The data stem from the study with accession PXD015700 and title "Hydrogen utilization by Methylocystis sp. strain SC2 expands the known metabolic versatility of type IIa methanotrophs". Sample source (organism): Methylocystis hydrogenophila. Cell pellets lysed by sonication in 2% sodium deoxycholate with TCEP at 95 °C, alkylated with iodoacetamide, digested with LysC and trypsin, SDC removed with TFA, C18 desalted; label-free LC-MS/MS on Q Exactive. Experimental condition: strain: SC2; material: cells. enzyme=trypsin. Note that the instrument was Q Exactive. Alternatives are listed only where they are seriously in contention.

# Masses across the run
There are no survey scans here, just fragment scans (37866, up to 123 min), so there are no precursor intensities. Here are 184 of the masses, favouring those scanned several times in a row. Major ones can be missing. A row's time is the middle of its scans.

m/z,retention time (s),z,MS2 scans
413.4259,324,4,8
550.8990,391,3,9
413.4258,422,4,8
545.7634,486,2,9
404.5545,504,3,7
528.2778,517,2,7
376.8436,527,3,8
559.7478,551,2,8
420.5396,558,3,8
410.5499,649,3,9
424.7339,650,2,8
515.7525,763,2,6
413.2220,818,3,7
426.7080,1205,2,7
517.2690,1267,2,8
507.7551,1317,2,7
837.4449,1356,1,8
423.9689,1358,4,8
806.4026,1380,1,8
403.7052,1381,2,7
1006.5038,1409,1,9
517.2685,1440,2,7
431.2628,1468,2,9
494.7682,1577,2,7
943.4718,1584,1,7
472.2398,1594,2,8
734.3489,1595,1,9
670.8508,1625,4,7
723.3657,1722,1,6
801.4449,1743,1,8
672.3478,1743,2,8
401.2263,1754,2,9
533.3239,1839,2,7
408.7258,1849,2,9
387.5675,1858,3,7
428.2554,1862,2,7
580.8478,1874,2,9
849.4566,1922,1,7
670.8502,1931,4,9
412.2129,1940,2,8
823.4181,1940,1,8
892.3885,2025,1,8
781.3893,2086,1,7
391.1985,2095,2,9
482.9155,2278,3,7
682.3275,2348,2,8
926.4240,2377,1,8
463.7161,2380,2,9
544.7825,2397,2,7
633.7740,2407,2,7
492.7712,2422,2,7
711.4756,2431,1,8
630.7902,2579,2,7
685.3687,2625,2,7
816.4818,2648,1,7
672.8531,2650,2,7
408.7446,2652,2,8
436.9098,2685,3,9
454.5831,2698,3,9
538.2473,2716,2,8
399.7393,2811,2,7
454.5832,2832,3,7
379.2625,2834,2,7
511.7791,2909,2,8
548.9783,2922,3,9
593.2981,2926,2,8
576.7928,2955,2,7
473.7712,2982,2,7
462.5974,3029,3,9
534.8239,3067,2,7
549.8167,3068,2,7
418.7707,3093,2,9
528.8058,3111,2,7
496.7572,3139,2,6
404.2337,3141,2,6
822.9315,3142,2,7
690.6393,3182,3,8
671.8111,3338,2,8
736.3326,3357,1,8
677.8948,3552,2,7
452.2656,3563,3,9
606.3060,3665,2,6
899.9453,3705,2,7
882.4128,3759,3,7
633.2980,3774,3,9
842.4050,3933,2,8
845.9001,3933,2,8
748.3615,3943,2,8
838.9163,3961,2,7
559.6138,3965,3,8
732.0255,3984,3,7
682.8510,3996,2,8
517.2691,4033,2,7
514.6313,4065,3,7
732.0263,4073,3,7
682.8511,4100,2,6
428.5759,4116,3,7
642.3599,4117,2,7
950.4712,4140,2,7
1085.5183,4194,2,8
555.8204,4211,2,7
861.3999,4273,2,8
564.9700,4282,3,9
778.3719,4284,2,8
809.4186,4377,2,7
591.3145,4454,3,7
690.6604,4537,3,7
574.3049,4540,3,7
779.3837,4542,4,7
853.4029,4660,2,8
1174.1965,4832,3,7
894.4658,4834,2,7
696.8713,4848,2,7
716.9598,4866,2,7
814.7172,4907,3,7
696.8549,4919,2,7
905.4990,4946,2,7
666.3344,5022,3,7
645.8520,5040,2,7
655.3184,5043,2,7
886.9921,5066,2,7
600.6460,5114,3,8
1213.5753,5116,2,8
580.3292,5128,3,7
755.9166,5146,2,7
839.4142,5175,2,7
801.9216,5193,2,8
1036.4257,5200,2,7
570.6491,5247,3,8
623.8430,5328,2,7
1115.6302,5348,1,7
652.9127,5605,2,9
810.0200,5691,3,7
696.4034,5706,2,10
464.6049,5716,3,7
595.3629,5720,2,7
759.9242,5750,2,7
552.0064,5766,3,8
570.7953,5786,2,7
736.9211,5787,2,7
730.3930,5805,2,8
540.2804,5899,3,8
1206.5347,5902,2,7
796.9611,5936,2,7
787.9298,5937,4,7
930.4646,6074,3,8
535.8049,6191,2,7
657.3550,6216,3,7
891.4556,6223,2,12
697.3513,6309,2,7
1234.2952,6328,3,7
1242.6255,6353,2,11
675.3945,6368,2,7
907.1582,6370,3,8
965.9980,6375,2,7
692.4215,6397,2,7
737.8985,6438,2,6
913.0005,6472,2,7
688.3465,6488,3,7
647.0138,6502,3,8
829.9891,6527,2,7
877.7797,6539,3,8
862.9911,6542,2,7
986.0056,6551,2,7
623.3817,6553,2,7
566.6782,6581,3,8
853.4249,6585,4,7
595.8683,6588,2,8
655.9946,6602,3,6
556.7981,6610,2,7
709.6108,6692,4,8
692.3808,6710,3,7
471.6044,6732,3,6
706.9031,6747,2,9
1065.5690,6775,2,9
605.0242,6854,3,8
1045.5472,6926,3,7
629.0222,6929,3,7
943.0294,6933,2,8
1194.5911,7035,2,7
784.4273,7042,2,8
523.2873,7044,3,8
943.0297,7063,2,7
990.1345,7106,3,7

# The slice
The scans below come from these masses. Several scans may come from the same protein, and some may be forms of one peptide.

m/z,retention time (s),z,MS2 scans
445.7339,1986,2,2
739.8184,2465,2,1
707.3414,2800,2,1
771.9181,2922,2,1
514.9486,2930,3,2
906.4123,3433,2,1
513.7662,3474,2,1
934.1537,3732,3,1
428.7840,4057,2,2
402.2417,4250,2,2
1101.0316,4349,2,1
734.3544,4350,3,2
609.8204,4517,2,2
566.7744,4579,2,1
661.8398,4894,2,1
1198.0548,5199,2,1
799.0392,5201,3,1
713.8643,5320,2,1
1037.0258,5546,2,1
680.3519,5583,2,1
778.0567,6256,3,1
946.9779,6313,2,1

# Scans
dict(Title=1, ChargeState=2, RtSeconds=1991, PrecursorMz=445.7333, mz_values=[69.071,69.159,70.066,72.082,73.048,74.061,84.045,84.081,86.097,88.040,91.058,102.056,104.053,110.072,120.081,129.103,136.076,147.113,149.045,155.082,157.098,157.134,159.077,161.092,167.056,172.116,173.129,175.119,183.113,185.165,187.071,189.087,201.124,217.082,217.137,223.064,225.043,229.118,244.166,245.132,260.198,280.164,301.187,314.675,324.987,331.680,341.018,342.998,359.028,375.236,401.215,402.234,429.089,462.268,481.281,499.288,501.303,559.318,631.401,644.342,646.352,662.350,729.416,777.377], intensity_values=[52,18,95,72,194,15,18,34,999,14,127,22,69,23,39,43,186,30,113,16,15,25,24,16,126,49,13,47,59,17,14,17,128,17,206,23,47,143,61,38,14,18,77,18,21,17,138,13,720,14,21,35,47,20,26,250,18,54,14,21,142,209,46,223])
Likeliest peptide: IDYPTGPK
Estimated confidence: almost certain
Protein: TonB-dependent receptor (EHO51_18565, A0A3G8MAD8, Methylocystis rosea)
Marked peaks: 86.097 (immonium L/I), 499.288 (y5), 777.377 (y7), 662.350 (y6), 136.076 (immonium Y), 229.118 (b2), 201.124 (a2), 70.066 (immonium P), 301.187 (y3), 244.166 (y2), 129.103 (y1-H2O), 402.234 (y4), 84.081 (immonium K-NH3), 147.113 (y1), 481.281 (y5-H2O), 159.077 (internal TG), 644.342 (y6-H2O), 331.680 (y6^2+), 155.082 (internal GP), 74.061 (immonium T), 88.040 (immonium D)

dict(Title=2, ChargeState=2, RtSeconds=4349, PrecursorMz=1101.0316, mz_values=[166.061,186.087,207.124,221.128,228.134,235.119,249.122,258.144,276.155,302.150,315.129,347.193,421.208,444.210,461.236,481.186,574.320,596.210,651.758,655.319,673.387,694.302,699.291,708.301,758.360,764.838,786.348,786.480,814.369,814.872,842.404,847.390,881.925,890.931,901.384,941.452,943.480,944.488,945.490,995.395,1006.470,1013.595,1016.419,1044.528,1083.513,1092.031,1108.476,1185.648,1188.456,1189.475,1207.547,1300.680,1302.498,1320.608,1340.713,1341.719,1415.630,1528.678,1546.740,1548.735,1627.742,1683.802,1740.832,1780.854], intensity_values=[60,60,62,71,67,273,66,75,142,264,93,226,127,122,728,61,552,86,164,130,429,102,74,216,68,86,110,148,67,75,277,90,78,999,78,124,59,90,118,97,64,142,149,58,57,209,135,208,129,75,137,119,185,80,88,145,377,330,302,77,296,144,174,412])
Likeliest peptide: ATFTPHMDDGDNIIVINAEK
Estimated confidence: almost certain
Protein: Large ribosomal subunit protein uL13 (rplM, A0A3G8M262, Methylocystis rosea)
Marked peaks: 890.931 (y16^2+), 461.236 (y4), 574.320 (y5), 673.387 (y6), 1780.854 (y16), 1528.678 (b14), 1546.740 (y14), 1627.742 (b15), 842.404 (y15^2+), 235.119 (internal PH), 302.150 (b3-H2O), 347.193 (y3), 708.301 (b13^2+), 1092.031 (prec-H2O^2+), 1185.648 (y11), 1302.498 (b12), 1740.832 (b16), 651.758 (b12^2+), 1016.419 (b9), 786.480 (y7), 1683.802 (y15), 276.155 (y2), 1013.595 (y9), 655.319 (b6), 1188.456 (b11), 421.208 (b4), 941.452 (y17^2+), 444.210 (y4-NH3), 1300.680 (y12), 786.348 (b7), 315.129 (internal NAE), 764.838 (b14^2+), 596.210 (internal PHMDD), 881.925 (y16-H2O^2+), 901.384 (b8), 258.144 (y2-H2O), 814.872 (b15^2+ isotope), 699.291 (b13-H2O^2+), 221.128 (internal TF-CO), 814.369 (b15^2+), 228.134 (internal NI), 249.122 (internal TF), 1006.470 (y18-NH3^2+), 207.124 (internal PH-CO), 481.186 (internal PHMD), 186.087 (internal NA)

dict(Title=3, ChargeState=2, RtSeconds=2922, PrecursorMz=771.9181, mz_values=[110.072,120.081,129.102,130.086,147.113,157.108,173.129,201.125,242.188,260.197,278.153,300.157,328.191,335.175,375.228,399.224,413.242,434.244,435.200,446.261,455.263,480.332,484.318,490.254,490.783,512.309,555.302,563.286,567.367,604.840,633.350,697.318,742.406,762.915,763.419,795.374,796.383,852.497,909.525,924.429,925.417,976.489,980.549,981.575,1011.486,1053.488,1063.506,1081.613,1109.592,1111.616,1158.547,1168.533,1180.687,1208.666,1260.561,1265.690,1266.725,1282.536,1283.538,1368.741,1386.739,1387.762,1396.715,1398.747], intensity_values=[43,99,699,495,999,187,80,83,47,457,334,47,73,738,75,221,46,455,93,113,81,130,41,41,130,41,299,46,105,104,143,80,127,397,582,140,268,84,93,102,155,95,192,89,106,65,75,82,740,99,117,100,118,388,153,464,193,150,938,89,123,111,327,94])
Likeliest peptide: RPLLSPSTGAEVGMK
Estimated confidence: almost certain
Protein: TonB-dependent receptor (EHO51_18565, A0A3G8MAD8, Methylocystis rosea)
Marked peaks: 147.113 (y1), 1109.592 (b11), 335.175 (y3), 129.102 (y1-H2O), 763.419 (prec-NH3^2+), 130.086 (y1-NH3), 1265.690 (b13), 434.244 (y4), 762.915 (prec-H2O^2+), 1208.666 (b12), 278.153 (y2), 1396.715 (b14), 555.302 (b11^2+), 980.549 (b10), 633.350 (b13^2+), 480.332 (b4), 490.783 (b10^2+), 1386.739 (y14), 446.261 (b9-H2O^2+), 567.367 (b5), 604.840 (b12^2+), 976.489 (y10), 909.525 (b9), 1368.741 (y14-H2O), 852.497 (b8), 201.125 (internal LS), 455.263 (b9^2+), 173.129 (internal LS-CO), 1063.506 (y11), 300.157 (internal AEV), 563.286 (y5)

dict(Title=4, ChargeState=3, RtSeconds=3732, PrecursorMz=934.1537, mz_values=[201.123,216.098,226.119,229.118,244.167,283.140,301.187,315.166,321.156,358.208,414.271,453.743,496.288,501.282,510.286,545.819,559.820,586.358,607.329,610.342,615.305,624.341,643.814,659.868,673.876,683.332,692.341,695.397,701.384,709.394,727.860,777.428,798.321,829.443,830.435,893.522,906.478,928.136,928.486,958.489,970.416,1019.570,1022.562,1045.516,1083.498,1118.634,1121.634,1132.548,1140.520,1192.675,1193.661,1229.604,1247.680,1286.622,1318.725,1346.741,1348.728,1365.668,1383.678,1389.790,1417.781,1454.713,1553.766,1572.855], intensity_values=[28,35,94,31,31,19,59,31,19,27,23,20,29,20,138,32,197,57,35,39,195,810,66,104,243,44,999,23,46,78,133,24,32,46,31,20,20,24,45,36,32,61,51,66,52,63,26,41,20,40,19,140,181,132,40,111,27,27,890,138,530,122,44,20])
Likeliest peptide: PQGPARPTTLVEVAPGPSSEQDTALGPK
Estimated confidence: almost certain
Protein: TonB-dependent receptor (EHO51_18565, A0A3G8MAD8, Methylocystis rosea)
Marked peaks: 692.341 (y14^2+), 1383.678 (y14), 624.341 (b12^2+), 1417.781 (b14), 673.876 (b13^2+), 559.820 (b11^2+), 615.305 (y12^2+), 1247.680 (b12), 1229.604 (y12), 510.286 (b10^2+), 1389.790 (a14), 727.860 (y15^2+), 1286.622 (y13), 1454.713 (y15), 1346.741 (b13), 226.119 (b2), 709.394 (b14^2+), 643.814 (y13^2+), 1045.516 (y10), 1118.634 (b11), 1019.570 (b10), 301.187 (y3), 586.358 (y6), 829.443 (y8), 701.384 (y7), 928.486 (prec-NH3^3+), 683.332 (y14-H2O^2+), 1132.548 (y11), 958.489 (y9), 607.329 (b6), 229.118 (internal VE), 244.167 (y2), 201.123 (internal VE-CO), 1365.668 (y14-H2O), 777.428 (b16-H2O^2+), 414.271 (y4), 501.282 (b10-H2O^2+), 906.478 (b9), 453.743 (b9^2+), 283.140 (b3)

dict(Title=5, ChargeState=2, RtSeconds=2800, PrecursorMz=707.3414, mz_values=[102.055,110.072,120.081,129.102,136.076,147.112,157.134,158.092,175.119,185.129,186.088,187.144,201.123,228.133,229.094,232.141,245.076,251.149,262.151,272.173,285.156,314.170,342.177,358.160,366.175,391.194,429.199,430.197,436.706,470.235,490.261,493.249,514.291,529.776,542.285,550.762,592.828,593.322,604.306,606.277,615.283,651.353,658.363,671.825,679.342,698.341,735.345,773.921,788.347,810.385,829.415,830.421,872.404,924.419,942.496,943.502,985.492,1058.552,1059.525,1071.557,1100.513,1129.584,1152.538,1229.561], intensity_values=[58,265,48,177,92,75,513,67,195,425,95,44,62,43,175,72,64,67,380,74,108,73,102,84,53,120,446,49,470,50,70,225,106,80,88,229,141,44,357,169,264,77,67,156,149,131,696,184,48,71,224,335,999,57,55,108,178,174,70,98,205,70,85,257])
Likeliest peptide: ALEDIHMNVESR
Estimated confidence: almost certain
Protein: Argininosuccinate lyase (argH, A0ABX6EK48, Methylocystis rosea)
Marked peaks: 872.404 (y7), 735.345 (y6), 157.134 (a2), 436.706 (y7^2+), 429.199 (b4), 185.129 (b2), 262.151 (y2), 604.306 (y5), 110.072 (immonium H), 615.283 (y10^2+), 1229.561 (y10), 550.762 (y9^2+), 493.249 (y8^2+), 1100.513 (y9), 175.119 (y1), 985.492 (y8), 606.277 (y10-H2O^2+), 671.825 (y11^2+), 679.342 (b6), 698.341 (prec-H2O^2+), 391.194 (y3), 514.291 (a5), 542.285 (b5), 1152.538 (b10), 358.160 (internal LED), 314.170 (b3), 810.385 (b7), 490.261 (y4), 251.149 (internal IH), 158.092 (y1-NH3), 245.076 (internal ED), 102.055 (immonium E), 924.419 (b8), 366.175 (internal DIH), 430.197 (internal NVES)

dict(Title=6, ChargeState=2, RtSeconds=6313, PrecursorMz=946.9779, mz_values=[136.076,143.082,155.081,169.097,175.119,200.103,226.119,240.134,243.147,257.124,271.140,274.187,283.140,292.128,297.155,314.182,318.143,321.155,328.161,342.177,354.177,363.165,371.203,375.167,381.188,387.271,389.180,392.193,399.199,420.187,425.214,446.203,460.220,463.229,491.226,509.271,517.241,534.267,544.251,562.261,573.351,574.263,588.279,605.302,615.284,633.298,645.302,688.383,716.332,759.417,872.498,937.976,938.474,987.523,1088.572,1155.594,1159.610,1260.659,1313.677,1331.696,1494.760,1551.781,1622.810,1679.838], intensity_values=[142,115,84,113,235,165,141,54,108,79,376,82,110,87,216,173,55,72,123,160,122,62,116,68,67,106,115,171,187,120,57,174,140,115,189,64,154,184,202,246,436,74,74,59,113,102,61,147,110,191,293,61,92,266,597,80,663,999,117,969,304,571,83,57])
Likeliest peptide: AAAGAGFSTATDLADWLVR
Estimated confidence: almost certain
Protein: a variant or close relative of Argininosuccinate lyase (argH, A0ABX6EK48, Methylocystis rosea)
Marked peaks: 1260.659 (y11), 1159.610 (y10), 1088.572 (y9), 1551.781 (y14), 573.351 (y4), 271.140 (b4), 1494.760 (y13), 872.498 (y7), 987.523 (y8), 175.119 (y1), 759.417 (y6), 399.199 (b6), 314.182 (a5), 200.103 (internal AAG), 342.177 (b5), 688.383 (y5), 371.203 (a6), 143.082 (b2), 615.284 (b8-H2O), 716.332 (b9-H2O), 243.147 (a4), 387.271 (y3), 633.298 (b8), 938.474 (prec-NH3^2+), 292.128 (internal GFS), 1622.810 (y15), 274.187 (y2), 257.124 (internal AGAG), 381.188 (b6-H2O), 363.165 (internal AGFS), 937.976 (prec-H2O^2+), 605.302 (a8), 1679.838 (y16)

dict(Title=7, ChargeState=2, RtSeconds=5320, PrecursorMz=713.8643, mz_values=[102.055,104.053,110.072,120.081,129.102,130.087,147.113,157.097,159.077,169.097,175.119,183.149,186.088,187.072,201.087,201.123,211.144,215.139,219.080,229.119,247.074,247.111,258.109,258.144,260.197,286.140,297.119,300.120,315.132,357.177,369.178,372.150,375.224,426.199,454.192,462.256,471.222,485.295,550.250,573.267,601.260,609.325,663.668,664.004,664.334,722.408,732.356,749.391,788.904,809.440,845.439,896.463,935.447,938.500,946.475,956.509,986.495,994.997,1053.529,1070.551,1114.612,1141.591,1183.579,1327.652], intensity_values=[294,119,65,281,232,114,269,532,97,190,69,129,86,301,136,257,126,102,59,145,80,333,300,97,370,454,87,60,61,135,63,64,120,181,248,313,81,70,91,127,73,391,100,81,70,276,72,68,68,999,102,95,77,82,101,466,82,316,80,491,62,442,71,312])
Likeliest peptide: VGEANFSLFSDIK
Estimated confidence: almost certain
Protein: TonB-dependent receptor (EHO51_18565, A0A3G8MAD8, Methylocystis rosea)
Marked peaks: 809.440 (y7), 157.097 (b2), 1070.551 (y9), 956.509 (y8), 286.140 (b3), 1141.591 (y10), 609.325 (y5), 260.197 (y2), 462.256 (y4), 1327.652 (y12), 187.072 (internal GE), 258.109 (internal GEA), 102.055 (immonium E), 120.081 (immonium F), 722.408 (y6), 147.113 (y1), 201.123 (internal SL), 454.192 (b5-NH3), 129.102 (a2), 229.119 (internal DI), 201.087 (internal EA), 357.177 (b4), 375.224 (y3), 130.087 (y1-NH3), 159.077 (internal GE-CO), 258.144 (a3), 297.119 (internal EAN-H2O), 186.088 (internal AN), 938.500 (y8-H2O), 471.222 (b5), 1053.529 (y9-NH3), 601.260 (b6-NH3), 664.334 (y12^2+), 372.150 (internal GEAN), 315.132 (internal EAN)

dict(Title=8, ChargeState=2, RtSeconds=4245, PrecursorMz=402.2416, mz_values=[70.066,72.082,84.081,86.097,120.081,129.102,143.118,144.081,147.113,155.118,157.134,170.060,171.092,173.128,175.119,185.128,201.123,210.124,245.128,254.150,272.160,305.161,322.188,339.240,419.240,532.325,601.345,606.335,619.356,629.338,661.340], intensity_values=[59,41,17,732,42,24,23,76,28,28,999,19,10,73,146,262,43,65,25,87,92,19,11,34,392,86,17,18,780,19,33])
Likeliest peptide: ALSLPFR
Estimated confidence: almost certain
Protein: Argininosuccinate lyase (argH, A0ABX6EK48, Methylocystis rosea)
Marked peaks: 157.134 (a2), 619.356 (y5), 86.097 (immonium L/I), 419.240 (y3), 185.128 (b2), 175.119 (y1), 272.160 (b3), 254.150 (b3-H2O), 532.325 (y4), 173.128 (internal LS-CO), 70.066 (immonium P), 201.123 (internal LS), 120.081 (immonium F), 245.128 (internal PF), 305.161 (y2-NH3), 601.345 (y5-H2O), 322.188 (y2)

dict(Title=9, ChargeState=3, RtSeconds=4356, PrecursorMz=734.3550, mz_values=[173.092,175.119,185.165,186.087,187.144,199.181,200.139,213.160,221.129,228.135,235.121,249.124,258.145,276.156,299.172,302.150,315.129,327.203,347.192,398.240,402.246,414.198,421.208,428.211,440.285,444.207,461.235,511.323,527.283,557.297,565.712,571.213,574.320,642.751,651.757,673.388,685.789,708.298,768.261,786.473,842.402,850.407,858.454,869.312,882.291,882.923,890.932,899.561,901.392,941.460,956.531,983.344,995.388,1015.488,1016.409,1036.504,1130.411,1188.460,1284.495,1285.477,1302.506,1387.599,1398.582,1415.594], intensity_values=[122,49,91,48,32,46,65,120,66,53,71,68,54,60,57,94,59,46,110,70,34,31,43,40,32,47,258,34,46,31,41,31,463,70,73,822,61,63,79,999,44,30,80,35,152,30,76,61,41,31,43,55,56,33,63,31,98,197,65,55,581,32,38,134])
The same neutral mass as scan 2, in a different charge state and at about the same time. The peaks in common include that scan's y3, y4, y5, y6, y7, y15^2+, y16^2+ and y17^2+.
Likeliest peptide: ATFTPHMDDGDNIIVINAEK
Estimated confidence: almost certain
Protein: Large ribosomal subunit protein uL13 (rplM, A0A3G8M262, Methylocystis rosea)
Marked peaks: 786.473 (y7), 673.388 (y6), 1302.506 (b12), 574.320 (y5), 461.235 (y4), 1188.460 (b11), 1415.594 (b13), 173.092 (b2), 213.160 (internal IV), 347.192 (y3), 302.150 (b3-H2O), 185.165 (internal IV-CO), 890.932 (y16^2+), 651.757 (b12^2+), 235.121 (internal PH), 398.240 (internal VINA), 642.751 (b12-H2O^2+), 249.124 (internal TF), 221.129 (internal TF-CO), 1284.495 (b12-H2O), 200.139 (internal NI-CO), 708.298 (b13^2+), 1016.409 (b9), 899.561 (y8), 276.156 (y2), 315.129 (internal NAE), 299.172 (internal INA), 1285.477 (b12-NH3), 258.145 (y2-H2O), 228.135 (internal NI), 186.087 (internal NA), 444.207 (y4-NH3), 327.203 (internal VIN), 842.402 (y15^2+), 421.208 (b4), 901.392 (b8), 428.211 (internal INAE), 440.285 (internal NIIV), 1387.599 (a13), 941.460 (y17^2+), 557.297 (y5-NH3)

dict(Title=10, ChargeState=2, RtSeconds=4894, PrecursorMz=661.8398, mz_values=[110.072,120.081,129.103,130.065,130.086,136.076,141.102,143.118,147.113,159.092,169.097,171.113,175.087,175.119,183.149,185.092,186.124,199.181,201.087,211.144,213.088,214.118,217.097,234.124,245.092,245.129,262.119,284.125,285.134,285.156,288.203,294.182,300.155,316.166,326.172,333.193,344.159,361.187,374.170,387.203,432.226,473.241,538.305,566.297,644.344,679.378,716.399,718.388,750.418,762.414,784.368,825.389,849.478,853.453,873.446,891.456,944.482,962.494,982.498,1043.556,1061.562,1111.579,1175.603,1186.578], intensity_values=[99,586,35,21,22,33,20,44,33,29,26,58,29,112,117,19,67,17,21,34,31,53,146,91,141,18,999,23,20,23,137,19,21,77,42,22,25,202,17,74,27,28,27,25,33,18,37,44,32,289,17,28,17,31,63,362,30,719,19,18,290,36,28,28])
Likeliest peptide: FNVAETPFELR
Estimated confidence: almost certain
Protein: TonB-dependent receptor (EHO51_18565, A0A3G8MAD8, Methylocystis rosea)
Marked peaks: 262.119 (b2), 962.494 (y8), 120.081 (immonium F), 891.456 (y7), 1061.562 (y9), 762.414 (y6), 361.187 (b3), 245.092 (b2-NH3), 288.203 (y2), 175.119 (y1), 234.124 (a2), 186.124 (internal NV-CO), 873.446 (y7-H2O), 171.113 (internal VA), 214.118 (internal NV), 143.118 (internal VA-CO), 644.344 (y5-NH3), 944.482 (y8-H2O), 473.241 (y8-NH3^2+), 1175.603 (y10), 432.226 (b4), 344.159 (b3-NH3), 285.156 (internal NVA), 333.193 (a3), 201.087 (internal AE), 300.155 (internal VAE), 1043.556 (y9-H2O), 245.129 (internal PF), 374.170 (internal PFE)

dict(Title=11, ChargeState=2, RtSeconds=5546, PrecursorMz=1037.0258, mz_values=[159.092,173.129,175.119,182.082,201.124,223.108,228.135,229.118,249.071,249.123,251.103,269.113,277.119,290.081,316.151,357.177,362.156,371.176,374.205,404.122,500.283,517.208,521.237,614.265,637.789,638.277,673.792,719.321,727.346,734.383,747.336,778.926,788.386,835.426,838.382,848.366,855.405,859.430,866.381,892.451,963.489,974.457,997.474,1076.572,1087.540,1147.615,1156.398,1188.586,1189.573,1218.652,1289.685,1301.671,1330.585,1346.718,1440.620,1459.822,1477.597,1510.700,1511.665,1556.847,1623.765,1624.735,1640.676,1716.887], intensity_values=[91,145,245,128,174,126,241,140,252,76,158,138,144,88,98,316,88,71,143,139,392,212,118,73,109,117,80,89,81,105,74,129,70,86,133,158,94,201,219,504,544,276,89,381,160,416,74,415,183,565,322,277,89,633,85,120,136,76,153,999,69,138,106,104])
Likeliest peptide: LNEC(cam)PLGAAALAGTSFPIDR
Estimated confidence: almost certain
Protein: Argininosuccinate lyase (argH, A0ABX6EK48, Methylocystis rosea)
Marked peaks: 1556.847 (y16), 1346.718 (y14), 1218.652 (y12), 963.489 (y9), 892.451 (y8), 1147.615 (y11), 500.283 (y4), 1076.572 (y10), 1289.685 (y13), 357.177 (b3), 175.119 (y1), 228.135 (b2), 517.208 (b4), 201.124 (internal ID-CO), 229.118 (internal ID), 404.122 (internal NEC(cam)), 838.382 (b8-NH3), 778.926 (y16^2+), 734.383 (y6), 1716.887 (y17), 855.405 (b8), 997.474 (b10), 290.081 (internal EC(cam)), 835.426 (y7), 727.346 (b6), 614.265 (b5), 371.176 (internal C(cam)PL)

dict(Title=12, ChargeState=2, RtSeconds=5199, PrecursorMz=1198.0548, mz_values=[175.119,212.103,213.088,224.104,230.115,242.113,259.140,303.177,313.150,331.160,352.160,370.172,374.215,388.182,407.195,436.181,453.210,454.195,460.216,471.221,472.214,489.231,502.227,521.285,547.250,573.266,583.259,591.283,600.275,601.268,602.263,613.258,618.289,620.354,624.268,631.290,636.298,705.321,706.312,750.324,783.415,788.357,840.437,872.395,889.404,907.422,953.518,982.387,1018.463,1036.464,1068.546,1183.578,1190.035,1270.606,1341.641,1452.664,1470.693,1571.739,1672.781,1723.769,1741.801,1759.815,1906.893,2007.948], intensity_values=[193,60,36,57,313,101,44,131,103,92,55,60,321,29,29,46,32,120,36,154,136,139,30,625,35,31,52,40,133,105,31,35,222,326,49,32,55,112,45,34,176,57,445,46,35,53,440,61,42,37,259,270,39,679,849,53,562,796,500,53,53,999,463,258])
Likeliest peptide: GTTQTFSTTEASDDLGYVFAQR
Estimated confidence: almost certain
Protein: TonB-dependent receptor (EHO51_18565, A0A3G8MAD8, Methylocystis rosea)
Marked peaks: 1759.815 (y16), 1341.641 (y12), 1571.739 (y14), 1270.606 (y11), 521.285 (y4), 1470.693 (y13), 1672.781 (y15), 1906.893 (y17), 840.437 (y7), 953.518 (y8), 620.354 (y5), 374.215 (y3), 230.115 (internal TQ), 1183.578 (y10), 1068.546 (y9), 2007.948 (y18), 618.289 (b6-H2O), 175.119 (y1), 783.415 (y6), 471.221 (b5-H2O), 489.231 (b5), 303.177 (y2), 705.321 (b7-H2O), 313.150 (internal TTQ-H2O), 242.113 (b3-H2O), 331.160 (internal TTQ), 212.103 (internal TQ-H2O), 370.172 (b4-H2O), 636.298 (b6), 1452.664 (y13-H2O), 907.422 (b9-H2O), 1741.801 (y16-H2O), 706.312 (b7-NH3), 1036.464 (b10-H2O), 388.182 (b4)

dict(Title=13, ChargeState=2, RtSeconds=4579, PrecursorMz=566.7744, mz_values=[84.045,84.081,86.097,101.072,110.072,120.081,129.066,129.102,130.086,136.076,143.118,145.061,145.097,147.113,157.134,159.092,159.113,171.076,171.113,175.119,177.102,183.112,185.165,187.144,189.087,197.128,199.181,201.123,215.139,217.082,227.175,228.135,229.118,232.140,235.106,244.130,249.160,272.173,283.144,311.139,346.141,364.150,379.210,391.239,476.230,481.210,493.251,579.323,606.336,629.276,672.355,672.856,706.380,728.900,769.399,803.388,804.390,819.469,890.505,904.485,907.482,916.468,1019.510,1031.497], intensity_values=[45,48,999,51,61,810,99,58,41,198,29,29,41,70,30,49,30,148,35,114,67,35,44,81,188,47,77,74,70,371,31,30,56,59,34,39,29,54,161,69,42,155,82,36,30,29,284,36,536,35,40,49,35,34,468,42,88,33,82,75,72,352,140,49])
Likeliest peptide: TDFYLNFGR
Estimated confidence: almost certain
Protein: TonB-dependent receptor (EHO51_18565, A0A3G8MAD8, Methylocystis rosea)
Marked peaks: 86.097 (immonium L/I), 120.081 (immonium F), 606.336 (y5), 769.399 (y6), 217.082 (b2), 916.468 (y7), 493.251 (y4), 136.076 (immonium Y), 189.087 (a2), 283.144 (internal FY-CO), 364.150 (b3), 175.119 (y1), 379.210 (y3), 311.139 (internal FY), 232.140 (y2), 1031.497 (y8), 346.141 (b3-H2O), 476.230 (y4-NH3), 228.135 (internal LN)
Probably co-isolated: IDGDDLLIMK (2+), giving 147.113 (y1), 229.118 (b2), 391.239 (y3), 629.276 (b6), 904.485 (y8), 1019.510 (y9)

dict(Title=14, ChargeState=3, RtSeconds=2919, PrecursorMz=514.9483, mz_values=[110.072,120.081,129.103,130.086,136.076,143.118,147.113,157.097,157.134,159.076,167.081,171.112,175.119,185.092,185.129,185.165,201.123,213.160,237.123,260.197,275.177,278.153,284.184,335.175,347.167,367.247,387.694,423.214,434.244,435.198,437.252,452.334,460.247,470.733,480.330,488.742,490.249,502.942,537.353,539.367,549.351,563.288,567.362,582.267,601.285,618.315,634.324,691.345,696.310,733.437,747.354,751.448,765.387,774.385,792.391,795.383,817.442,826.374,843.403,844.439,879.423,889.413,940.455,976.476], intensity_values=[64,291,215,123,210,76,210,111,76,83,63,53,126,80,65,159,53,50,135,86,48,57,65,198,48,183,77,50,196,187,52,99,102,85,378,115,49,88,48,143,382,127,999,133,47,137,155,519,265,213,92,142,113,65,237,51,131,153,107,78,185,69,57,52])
Same neutral mass as scan 3, at another charge and at about the same time. The peaks in common include scan 3's b4, b5, y1, y2, y3, y4, y5 and y10.
Likeliest peptide: RPLLSPSTGAEVGMK
Estimated confidence: almost certain
Protein: TonB-dependent receptor (EHO51_18565, A0A3G8MAD8, Methylocystis rosea)
Marked peaks: 567.362 (b5), 691.345 (y7), 549.351 (b5-H2O), 480.330 (b4), 792.391 (y8), 129.103 (y1-H2O), 733.437 (b7-H2O), 147.113 (y1), 335.175 (y3), 434.244 (y4), 879.423 (y9), 367.247 (b3), 634.324 (y6), 539.367 (a5), 751.448 (b7), 563.288 (y5), 175.119 (b3-H2O^2+), 130.086 (y1-NH3), 488.742 (y10^2+), 157.097 (internal VG), 452.334 (a4), 159.076 (internal TG), 185.092 (internal SP), 387.694 (y8-H2O^2+), 284.184 (b5^2+), 774.385 (y8-H2O), 167.081 (internal SP-H2O), 278.153 (y2), 201.123 (internal LS), 976.476 (y10), 275.177 (b5-H2O^2+)

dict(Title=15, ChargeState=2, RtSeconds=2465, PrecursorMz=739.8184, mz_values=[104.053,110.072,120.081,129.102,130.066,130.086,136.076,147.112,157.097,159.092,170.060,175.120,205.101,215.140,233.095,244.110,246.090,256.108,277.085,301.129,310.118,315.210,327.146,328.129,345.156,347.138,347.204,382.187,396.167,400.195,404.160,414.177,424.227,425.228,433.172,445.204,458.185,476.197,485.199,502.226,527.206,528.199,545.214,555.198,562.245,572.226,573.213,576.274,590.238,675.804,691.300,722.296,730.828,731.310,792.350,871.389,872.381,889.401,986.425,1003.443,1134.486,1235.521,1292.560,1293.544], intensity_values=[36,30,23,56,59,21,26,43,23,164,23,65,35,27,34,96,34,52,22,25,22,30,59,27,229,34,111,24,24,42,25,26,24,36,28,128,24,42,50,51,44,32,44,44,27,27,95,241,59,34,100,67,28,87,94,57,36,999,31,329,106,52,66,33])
Likeliest peptide: WGTMNPTDGGDATR
Estimated confidence: almost certain
Protein: TonB-dependent receptor (EHO51_18565, A0A3G8MAD8, Methylocystis rosea)
Marked peaks: 889.401 (y9), 1003.443 (y10), 576.274 (y6), 345.156 (b3), 159.092 (immonium W), 445.204 (y9^2+), 347.204 (y3), 1134.486 (y11), 691.300 (y7), 244.110 (b2), 573.213 (b5-NH3), 792.350 (y8), 731.310 (prec-NH3^2+), 1292.560 (y13), 175.120 (y1), 327.146 (b3-H2O), 590.238 (b5), 871.389 (y9-H2O), 502.226 (y10^2+), 476.197 (b4), 104.053 (immonium M), 872.381 (y9-NH3), 205.101 (internal TM-CO), 246.090 (internal MN), 233.095 (internal TM), 347.138 (internal TMN), 986.425 (y10-NH3), 562.245 (a5), 572.226 (b5-H2O), 404.160 (internal GTMN), 458.185 (b4-H2O)

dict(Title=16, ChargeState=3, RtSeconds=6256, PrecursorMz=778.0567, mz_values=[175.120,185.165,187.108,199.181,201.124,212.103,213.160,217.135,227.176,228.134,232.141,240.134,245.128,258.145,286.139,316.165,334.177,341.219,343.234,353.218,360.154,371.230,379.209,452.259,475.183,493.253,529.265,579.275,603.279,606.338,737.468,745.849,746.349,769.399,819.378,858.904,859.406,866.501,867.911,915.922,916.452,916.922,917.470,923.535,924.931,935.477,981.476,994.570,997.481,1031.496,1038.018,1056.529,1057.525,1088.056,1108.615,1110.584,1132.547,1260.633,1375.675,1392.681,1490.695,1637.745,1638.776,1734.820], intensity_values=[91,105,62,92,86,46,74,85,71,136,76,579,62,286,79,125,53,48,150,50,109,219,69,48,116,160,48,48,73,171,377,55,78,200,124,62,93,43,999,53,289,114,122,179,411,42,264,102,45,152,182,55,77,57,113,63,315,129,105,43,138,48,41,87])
Against scan 13, this peptide measures about 1199.61 Da heavier. Recurring here: that scan's y1, y2, y3, y4, y5, y6 and y8.
Likeliest peptide: ASVIINPFDDKTDFYLNFGR
Estimated confidence: more likely than not
Also possible: ASVILNPFDDKTDFYLNFGR - less likely
The sequence fits with Ile and with Leu.
Protein: TonB-dependent receptor (EHO51_18565, A0A3G8MAD8, Methylocystis rosea)
Marked peaks (best match): 867.911 (y14^2+), 240.134 (b3-H2O), 924.931 (y15^2+), 1132.547 (y9), 258.145 (b3), 981.476 (y16^2+), 371.230 (b4), 769.399 (y6), 1038.018 (y17^2+), 606.338 (y5), 493.253 (y4), 1031.496 (y8), 343.234 (a4), 1490.695 (y12), 228.134 (internal IN), 1260.633 (y10), 819.378 (y13^2+), 475.183 (internal PFDD), 360.154 (internal PFD), 185.165 (internal VI-CO), 1375.675 (y11), 859.406 (y14-NH3^2+), 199.181 (internal II-CO), 175.120 (y1), 1734.820 (y14), 217.135 (internal PF-CO), 746.349 (y12^2+ isotope), 232.141 (y2), 213.160 (internal VI), 603.279 (internal PFDDK), 227.176 (internal II), 379.209 (y3), 187.108 (internal SV), 858.904 (y14-H2O^2+), 245.128 (internal PF), 745.849 (y12^2+), 915.922 (y15-H2O^2+), 353.218 (b4-H2O), 1637.745 (y13), 341.219 (internal IIN), 212.103 (internal NP)

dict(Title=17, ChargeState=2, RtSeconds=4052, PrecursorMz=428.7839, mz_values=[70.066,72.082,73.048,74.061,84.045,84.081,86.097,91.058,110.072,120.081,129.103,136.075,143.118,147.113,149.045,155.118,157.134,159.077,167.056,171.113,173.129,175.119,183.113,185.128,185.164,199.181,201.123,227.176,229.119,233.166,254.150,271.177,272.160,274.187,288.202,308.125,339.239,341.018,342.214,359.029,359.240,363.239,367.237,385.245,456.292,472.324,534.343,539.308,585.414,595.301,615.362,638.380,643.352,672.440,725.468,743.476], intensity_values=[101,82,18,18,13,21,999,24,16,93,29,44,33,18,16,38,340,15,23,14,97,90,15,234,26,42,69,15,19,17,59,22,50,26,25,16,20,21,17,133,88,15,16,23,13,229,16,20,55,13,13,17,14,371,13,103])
Likeliest peptide: LASIIALR
Estimated confidence: almost certain
Protein: Large ribosomal subunit protein uL13 (rplM, A0A3G8M262, Methylocystis rosea)
Marked peaks: 86.097 (immonium L/I), 672.440 (y6), 157.134 (a2), 185.128 (b2), 472.324 (y4), 743.476 (y7), 173.129 (internal SI-CO), 175.119 (y1), 359.240 (y3), 201.123 (internal SI), 254.150 (b3-H2O), 585.414 (y5), 272.160 (b3), 199.181 (internal II-CO), 288.202 (y2), 385.245 (b4), 271.177 (y2-NH3), 342.214 (y3-NH3), 367.237 (b4-H2O), 183.113 (internal SI-H2O), 159.077 (internal AS), 227.176 (internal II), 363.239 (y7-H2O^2+), 725.468 (y7-H2O)

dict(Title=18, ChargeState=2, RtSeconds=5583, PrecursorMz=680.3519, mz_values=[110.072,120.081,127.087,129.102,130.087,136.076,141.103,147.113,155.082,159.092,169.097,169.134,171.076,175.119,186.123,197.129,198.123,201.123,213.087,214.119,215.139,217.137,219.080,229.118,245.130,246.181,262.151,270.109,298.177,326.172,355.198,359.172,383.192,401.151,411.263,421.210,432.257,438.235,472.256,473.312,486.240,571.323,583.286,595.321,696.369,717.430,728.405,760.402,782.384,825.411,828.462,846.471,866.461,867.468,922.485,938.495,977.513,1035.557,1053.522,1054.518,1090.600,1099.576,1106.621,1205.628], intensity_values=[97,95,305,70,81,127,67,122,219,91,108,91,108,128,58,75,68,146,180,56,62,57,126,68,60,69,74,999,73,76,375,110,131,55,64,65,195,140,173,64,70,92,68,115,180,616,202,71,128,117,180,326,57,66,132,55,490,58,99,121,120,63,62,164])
Likeliest peptide: GPDLMEPFNLVK
Estimated confidence: almost certain
Protein: TonB-dependent receptor (EHO51_18565, A0A3G8MAD8, Methylocystis rosea)
Marked peaks: 270.109 (b3), 717.430 (y6), 977.513 (y8), 355.198 (a4), 846.471 (y7), 127.087 (a2), 155.082 (b2), 828.462 (y7-H2O), 213.087 (internal PD), 472.256 (internal PFNL), 1205.628 (y10), 201.123 (internal DL-CO), 383.192 (b4), 147.113 (y1), 1090.600 (y9), 359.172 (internal PFN), 120.081 (immonium F), 571.323 (internal PFNLV), 130.087 (y1-NH3), 326.172 (internal PDL), 129.102 (y1-H2O), 246.181 (y2), 229.118 (internal DL), 473.312 (y4), 245.130 (internal LM), 217.137 (internal LM-CO)

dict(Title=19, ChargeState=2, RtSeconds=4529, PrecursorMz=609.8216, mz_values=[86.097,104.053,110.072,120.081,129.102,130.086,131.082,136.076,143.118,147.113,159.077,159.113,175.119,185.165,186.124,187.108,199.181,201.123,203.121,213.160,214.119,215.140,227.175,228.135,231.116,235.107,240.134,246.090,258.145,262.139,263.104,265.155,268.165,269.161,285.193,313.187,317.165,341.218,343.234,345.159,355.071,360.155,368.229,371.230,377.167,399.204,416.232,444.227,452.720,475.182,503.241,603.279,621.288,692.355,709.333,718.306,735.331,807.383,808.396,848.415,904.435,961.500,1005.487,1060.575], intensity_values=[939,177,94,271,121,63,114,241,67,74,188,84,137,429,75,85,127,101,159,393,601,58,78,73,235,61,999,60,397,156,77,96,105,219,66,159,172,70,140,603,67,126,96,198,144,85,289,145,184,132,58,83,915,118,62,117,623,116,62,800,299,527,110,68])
Likeliest peptide: ASVIINPFDDK
Estimated confidence: more likely than not
Also possible: ASVILNPFDDK - less likely
The sequence fits with Ile and with Leu.
Protein: TonB-dependent receptor (EHO51_18565, A0A3G8MAD8, Methylocystis rosea)
Marked peaks (best match): 240.134 (b3-H2O), 86.097 (immonium L/I), 621.288 (y5), 848.415 (y7), 735.331 (y6), 961.500 (y8), 185.165 (internal VI-CO), 258.145 (b3), 213.160 (internal VI), 120.081 (immonium F), 371.230 (b4), 159.077 (b2), 262.139 (y2), 377.167 (y3), 343.234 (a4), 475.182 (internal PFDD), 199.181 (internal II-CO), 360.155 (internal PFD), 129.102 (y1-H2O), 718.306 (y6-NH3), 131.082 (a2), 187.108 (internal SV), 159.113 (internal SV-CO), 603.279 (y5-H2O), 227.175 (internal II), 263.104 (internal FD), 147.113 (y1), 228.135 (internal IN), 341.218 (internal IIN), 1060.575 (y9), 130.086 (y1-NH3), 235.107 (internal FD-CO)

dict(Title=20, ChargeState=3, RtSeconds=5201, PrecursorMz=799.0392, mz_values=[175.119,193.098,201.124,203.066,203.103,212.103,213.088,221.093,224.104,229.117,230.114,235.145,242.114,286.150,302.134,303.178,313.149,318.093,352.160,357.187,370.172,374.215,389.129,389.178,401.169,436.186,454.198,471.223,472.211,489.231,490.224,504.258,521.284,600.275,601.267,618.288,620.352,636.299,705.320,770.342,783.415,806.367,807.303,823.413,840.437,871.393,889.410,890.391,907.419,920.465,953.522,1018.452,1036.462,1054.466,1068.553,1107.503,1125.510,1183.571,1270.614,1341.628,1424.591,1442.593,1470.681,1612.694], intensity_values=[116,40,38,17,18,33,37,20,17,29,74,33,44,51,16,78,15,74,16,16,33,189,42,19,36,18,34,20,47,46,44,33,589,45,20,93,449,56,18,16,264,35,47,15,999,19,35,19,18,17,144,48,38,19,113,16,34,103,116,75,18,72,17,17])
Same neutral mass as scan 12, at another charge and at about the same time. Shared peaks include that scan's y5, y6, y7, y8, y9, y10, y11 and y13.
Likeliest peptide: GTTQTFSTTEASDDLGYVFAQR
Estimated confidence: almost certain
Protein: TonB-dependent receptor (EHO51_18565, A0A3G8MAD8, Methylocystis rosea)
Marked peaks: 840.437 (y7), 521.284 (y4), 620.352 (y5), 783.415 (y6), 374.215 (y3), 953.522 (y8), 1270.614 (y11), 175.119 (y1), 1068.553 (y9), 1183.571 (y10), 618.288 (b6-H2O), 303.178 (y2), 230.114 (internal TQ), 318.093 (internal SDD), 1442.593 (b14), 636.299 (b6), 286.150 (y2-NH3), 489.231 (b5), 242.114 (b3-H2O), 389.129 (internal ASDD), 193.098 (internal GY-CO), 201.124 (internal DL-CO), 1036.462 (b10-H2O), 401.169 (internal DDLG), 806.367 (b8-H2O), 1125.510 (b11), 212.103 (internal TQ-H2O), 504.258 (y4-NH3), 370.172 (b4-H2O), 229.117 (internal DL), 471.223 (b5-H2O), 221.093 (internal GY), 1054.466 (b10), 1424.591 (b14-H2O), 705.320 (b7-H2O), 203.103 (internal TT), 907.419 (b9-H2O), 1470.681 (y13), 1612.694 (b16), 203.066 (internal SD), 357.187 (y3-NH3), 302.134 (internal TEA), 1107.503 (b11-H2O), 823.413 (y7-NH3)

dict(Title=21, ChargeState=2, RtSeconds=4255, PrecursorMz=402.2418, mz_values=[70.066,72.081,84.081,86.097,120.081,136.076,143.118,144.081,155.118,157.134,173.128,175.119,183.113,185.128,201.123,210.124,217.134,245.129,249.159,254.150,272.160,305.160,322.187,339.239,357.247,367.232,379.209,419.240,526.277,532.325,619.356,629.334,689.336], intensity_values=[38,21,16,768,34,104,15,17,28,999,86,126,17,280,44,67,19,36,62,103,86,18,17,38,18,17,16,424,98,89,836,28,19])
Same precursor as scan 8 and at about the same time. Recurring here: scan 8's b2, b3, y1, y2, y3, y4 and y5.
Likeliest peptide: ALSLPFR
Estimated confidence: almost certain
Protein: Argininosuccinate lyase (argH, A0ABX6EK48, Methylocystis rosea)
Marked peaks: 157.134 (a2), 619.356 (y5), 86.097 (immonium L/I), 419.240 (y3), 185.128 (b2), 175.119 (y1), 254.150 (b3-H2O), 532.325 (y4), 272.160 (b3), 173.128 (internal LS-CO), 201.123 (internal LS), 70.066 (immonium P), 245.129 (internal PF), 120.081 (immonium F), 217.134 (internal PF-CO), 305.160 (y2-NH3), 322.187 (y2), 367.232 (b4-H2O), 183.113 (internal LS-H2O)

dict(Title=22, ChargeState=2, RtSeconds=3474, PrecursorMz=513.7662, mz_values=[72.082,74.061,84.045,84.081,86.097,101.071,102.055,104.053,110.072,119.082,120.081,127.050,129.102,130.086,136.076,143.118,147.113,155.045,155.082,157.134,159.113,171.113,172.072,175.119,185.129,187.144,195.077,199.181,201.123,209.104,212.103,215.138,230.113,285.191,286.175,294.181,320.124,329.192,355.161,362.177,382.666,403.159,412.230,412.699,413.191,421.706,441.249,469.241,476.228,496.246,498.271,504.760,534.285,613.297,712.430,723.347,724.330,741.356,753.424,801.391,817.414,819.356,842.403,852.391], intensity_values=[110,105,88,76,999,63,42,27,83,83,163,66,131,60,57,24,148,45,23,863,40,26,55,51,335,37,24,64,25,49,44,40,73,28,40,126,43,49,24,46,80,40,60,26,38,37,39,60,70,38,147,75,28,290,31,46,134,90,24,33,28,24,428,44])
Likeliest peptide: ALTQDGFFK
Estimated confidence: almost certain
Protein: TonB-dependent receptor (EHO51_18565, A0A3G8MAD8, Methylocystis rosea)
Marked peaks: 86.097 (immonium L/I), 157.134 (a2), 842.403 (y7), 185.129 (b2), 613.297 (y5), 120.081 (immonium F), 147.113 (y1), 498.271 (y4), 724.330 (y6-NH3), 129.102 (y1-H2O), 294.181 (y2), 74.061 (immonium T), 741.356 (y6), 84.045 (immonium Q-NH3), 84.081 (immonium K-NH3), 504.760 (prec-H2O^2+), 230.113 (internal TQ), 101.071 (immonium Q), 130.086 (y1-NH3), 469.241 (y8-H2O^2+), 723.347 (y6-H2O), 362.177 (y6-H2O^2+), 212.103 (internal TQ-H2O), 320.124 (internal DGF), 215.138 (internal LT), 286.175 (b3), 441.249 (y3), 413.191 (y7-NH3^2+), 187.144 (internal LT-CO), 421.706 (y7^2+), 412.699 (y7-H2O^2+)

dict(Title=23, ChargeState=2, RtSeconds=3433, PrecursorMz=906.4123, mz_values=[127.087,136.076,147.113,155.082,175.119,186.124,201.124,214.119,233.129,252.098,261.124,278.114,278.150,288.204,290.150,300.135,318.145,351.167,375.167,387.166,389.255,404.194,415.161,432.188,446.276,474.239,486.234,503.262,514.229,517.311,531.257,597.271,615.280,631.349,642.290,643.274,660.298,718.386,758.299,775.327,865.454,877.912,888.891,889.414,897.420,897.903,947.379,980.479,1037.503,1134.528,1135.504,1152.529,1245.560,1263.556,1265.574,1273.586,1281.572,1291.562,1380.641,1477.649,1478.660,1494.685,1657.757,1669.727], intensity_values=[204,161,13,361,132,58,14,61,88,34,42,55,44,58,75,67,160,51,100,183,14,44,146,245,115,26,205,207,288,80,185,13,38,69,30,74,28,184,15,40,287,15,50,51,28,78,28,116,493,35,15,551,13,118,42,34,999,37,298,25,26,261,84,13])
Likeliest peptide: GPYNVEDGDFSNAGTIR
Estimated confidence: highly likely
Protein: TonB-dependent receptor (EHO51_18565, A0A3G8MAD8, Methylocystis rosea)
Marked peaks: 1281.572 (y12), 1152.529 (y11), 1037.503 (y10), 155.082 (b2), 1380.641 (y13), 514.229 (b5-NH3), 865.454 (y8), 1494.685 (y14), 432.188 (b4), 503.262 (a5), 127.087 (a2), 531.257 (b5), 718.386 (y7), 136.076 (immonium Y), 318.145 (b3), 415.161 (b4-NH3), 175.119 (y1), 1263.556 (y12-H2O), 980.479 (y9), 446.276 (y4), 375.167 (internal PYN), 233.129 (internal PY-CO), 1657.757 (y15), 517.311 (y5), 897.903 (prec-NH3^2+), 290.150 (a3), 643.274 (b6-NH3), 631.349 (y6), 300.135 (b3-H2O), 214.119 (internal NV), 186.124 (internal NV-CO), 288.204 (y2), 278.114 (internal YN), 404.194 (a4), 261.124 (internal PY), 775.327 (b7), 1134.528 (y11-H2O), 642.290 (b6-H2O), 660.298 (b6), 947.379 (b9), 474.239 (internal PYNV), 1478.660 (y14-NH3 isotope), 1477.649 (y14-NH3), 758.299 (b7-NH3), 1135.504 (y11-NH3), 877.912 (y16^2+), 389.255 (y3)

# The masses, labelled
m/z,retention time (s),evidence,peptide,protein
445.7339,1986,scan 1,IDYPTGPK,TonB-dependent receptor (A0A3G8MAD8)
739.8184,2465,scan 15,WGTMNPTDGGDATR,TonB-dependent receptor (A0A3G8MAD8)
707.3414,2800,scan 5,ALEDIHMNVESR,argH
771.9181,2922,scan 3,RPLLSPSTGAEVGMK,TonB-dependent receptor (A0A3G8MAD8)
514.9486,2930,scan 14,RPLLSPSTGAEVGMK,TonB-dependent receptor (A0A3G8MAD8)
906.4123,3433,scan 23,GPYNVEDGDFSNAGTIR,TonB-dependent receptor (A0A3G8MAD8)
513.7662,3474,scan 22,ALTQDGFFK,TonB-dependent receptor (A0A3G8MAD8)
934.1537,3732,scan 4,PQGPARPTTLVEVAPGPSSEQDTALGPK,TonB-dependent receptor (A0A3G8MAD8)
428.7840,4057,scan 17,LASIIALR,rplM
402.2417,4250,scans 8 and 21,ALSLPFR,argH
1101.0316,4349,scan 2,ATFTPHMDDGDNIIVINAEK,rplM
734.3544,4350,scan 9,ATFTPHMDDGDNIIVINAEK,rplM
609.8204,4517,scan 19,ASVIINPFDDK (I or L uncertain),TonB-dependent receptor (A0A3G8MAD8)
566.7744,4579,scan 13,TDFYLNFGR,TonB-dependent receptor (A0A3G8MAD8)
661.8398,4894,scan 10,FNVAETPFELR,TonB-dependent receptor (A0A3G8MAD8)
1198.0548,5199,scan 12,GTTQTFSTTEASDDLGYVFAQR,TonB-dependent receptor (A0A3G8MAD8)
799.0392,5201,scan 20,GTTQTFSTTEASDDLGYVFAQR,TonB-dependent receptor (A0A3G8MAD8)
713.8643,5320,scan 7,VGEANFSLFSDIK,TonB-dependent receptor (A0A3G8MAD8)
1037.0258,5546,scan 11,LNEC(cam)PLGAAALAGTSFPIDR,argH
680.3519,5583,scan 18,GPDLMEPFNLVK,TonB-dependent receptor (A0A3G8MAD8)
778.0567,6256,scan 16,ASVIINPFDDKTDFYLNFGR (I or L uncertain),TonB-dependent receptor (A0A3G8MAD8)
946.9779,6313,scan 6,AAAGAGFSTATDLADWLVR,a variant or close relative of argH

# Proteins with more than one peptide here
- Scans 1, 3, 4, 7, 10, 12, 13, 14, 15, 16, 18, 19, 20, 22 and 23: 13 peptides of TonB-dependent receptor (EHO51_18565, A0A3G8MAD8, Methylocystis rosea). These scans cover residues 52-87, 186-202, 306-319, 384-394, 425-437, 503-522, 531-567, 701-709 and 808-819 of its 822 residues.
- Scans 2, 9 and 17: 2 peptides of Large ribosomal subunit protein uL13 (rplM, A0A3G8M262, Methylocystis rosea). These scans cover residues 30-37 and 44-63 of its 156 residues.
- Scans 5, 6, 8, 11 and 21: 4 peptides of Argininosuccinate lyase (argH, A0ABX6EK48, Methylocystis rosea) or of its close relatives.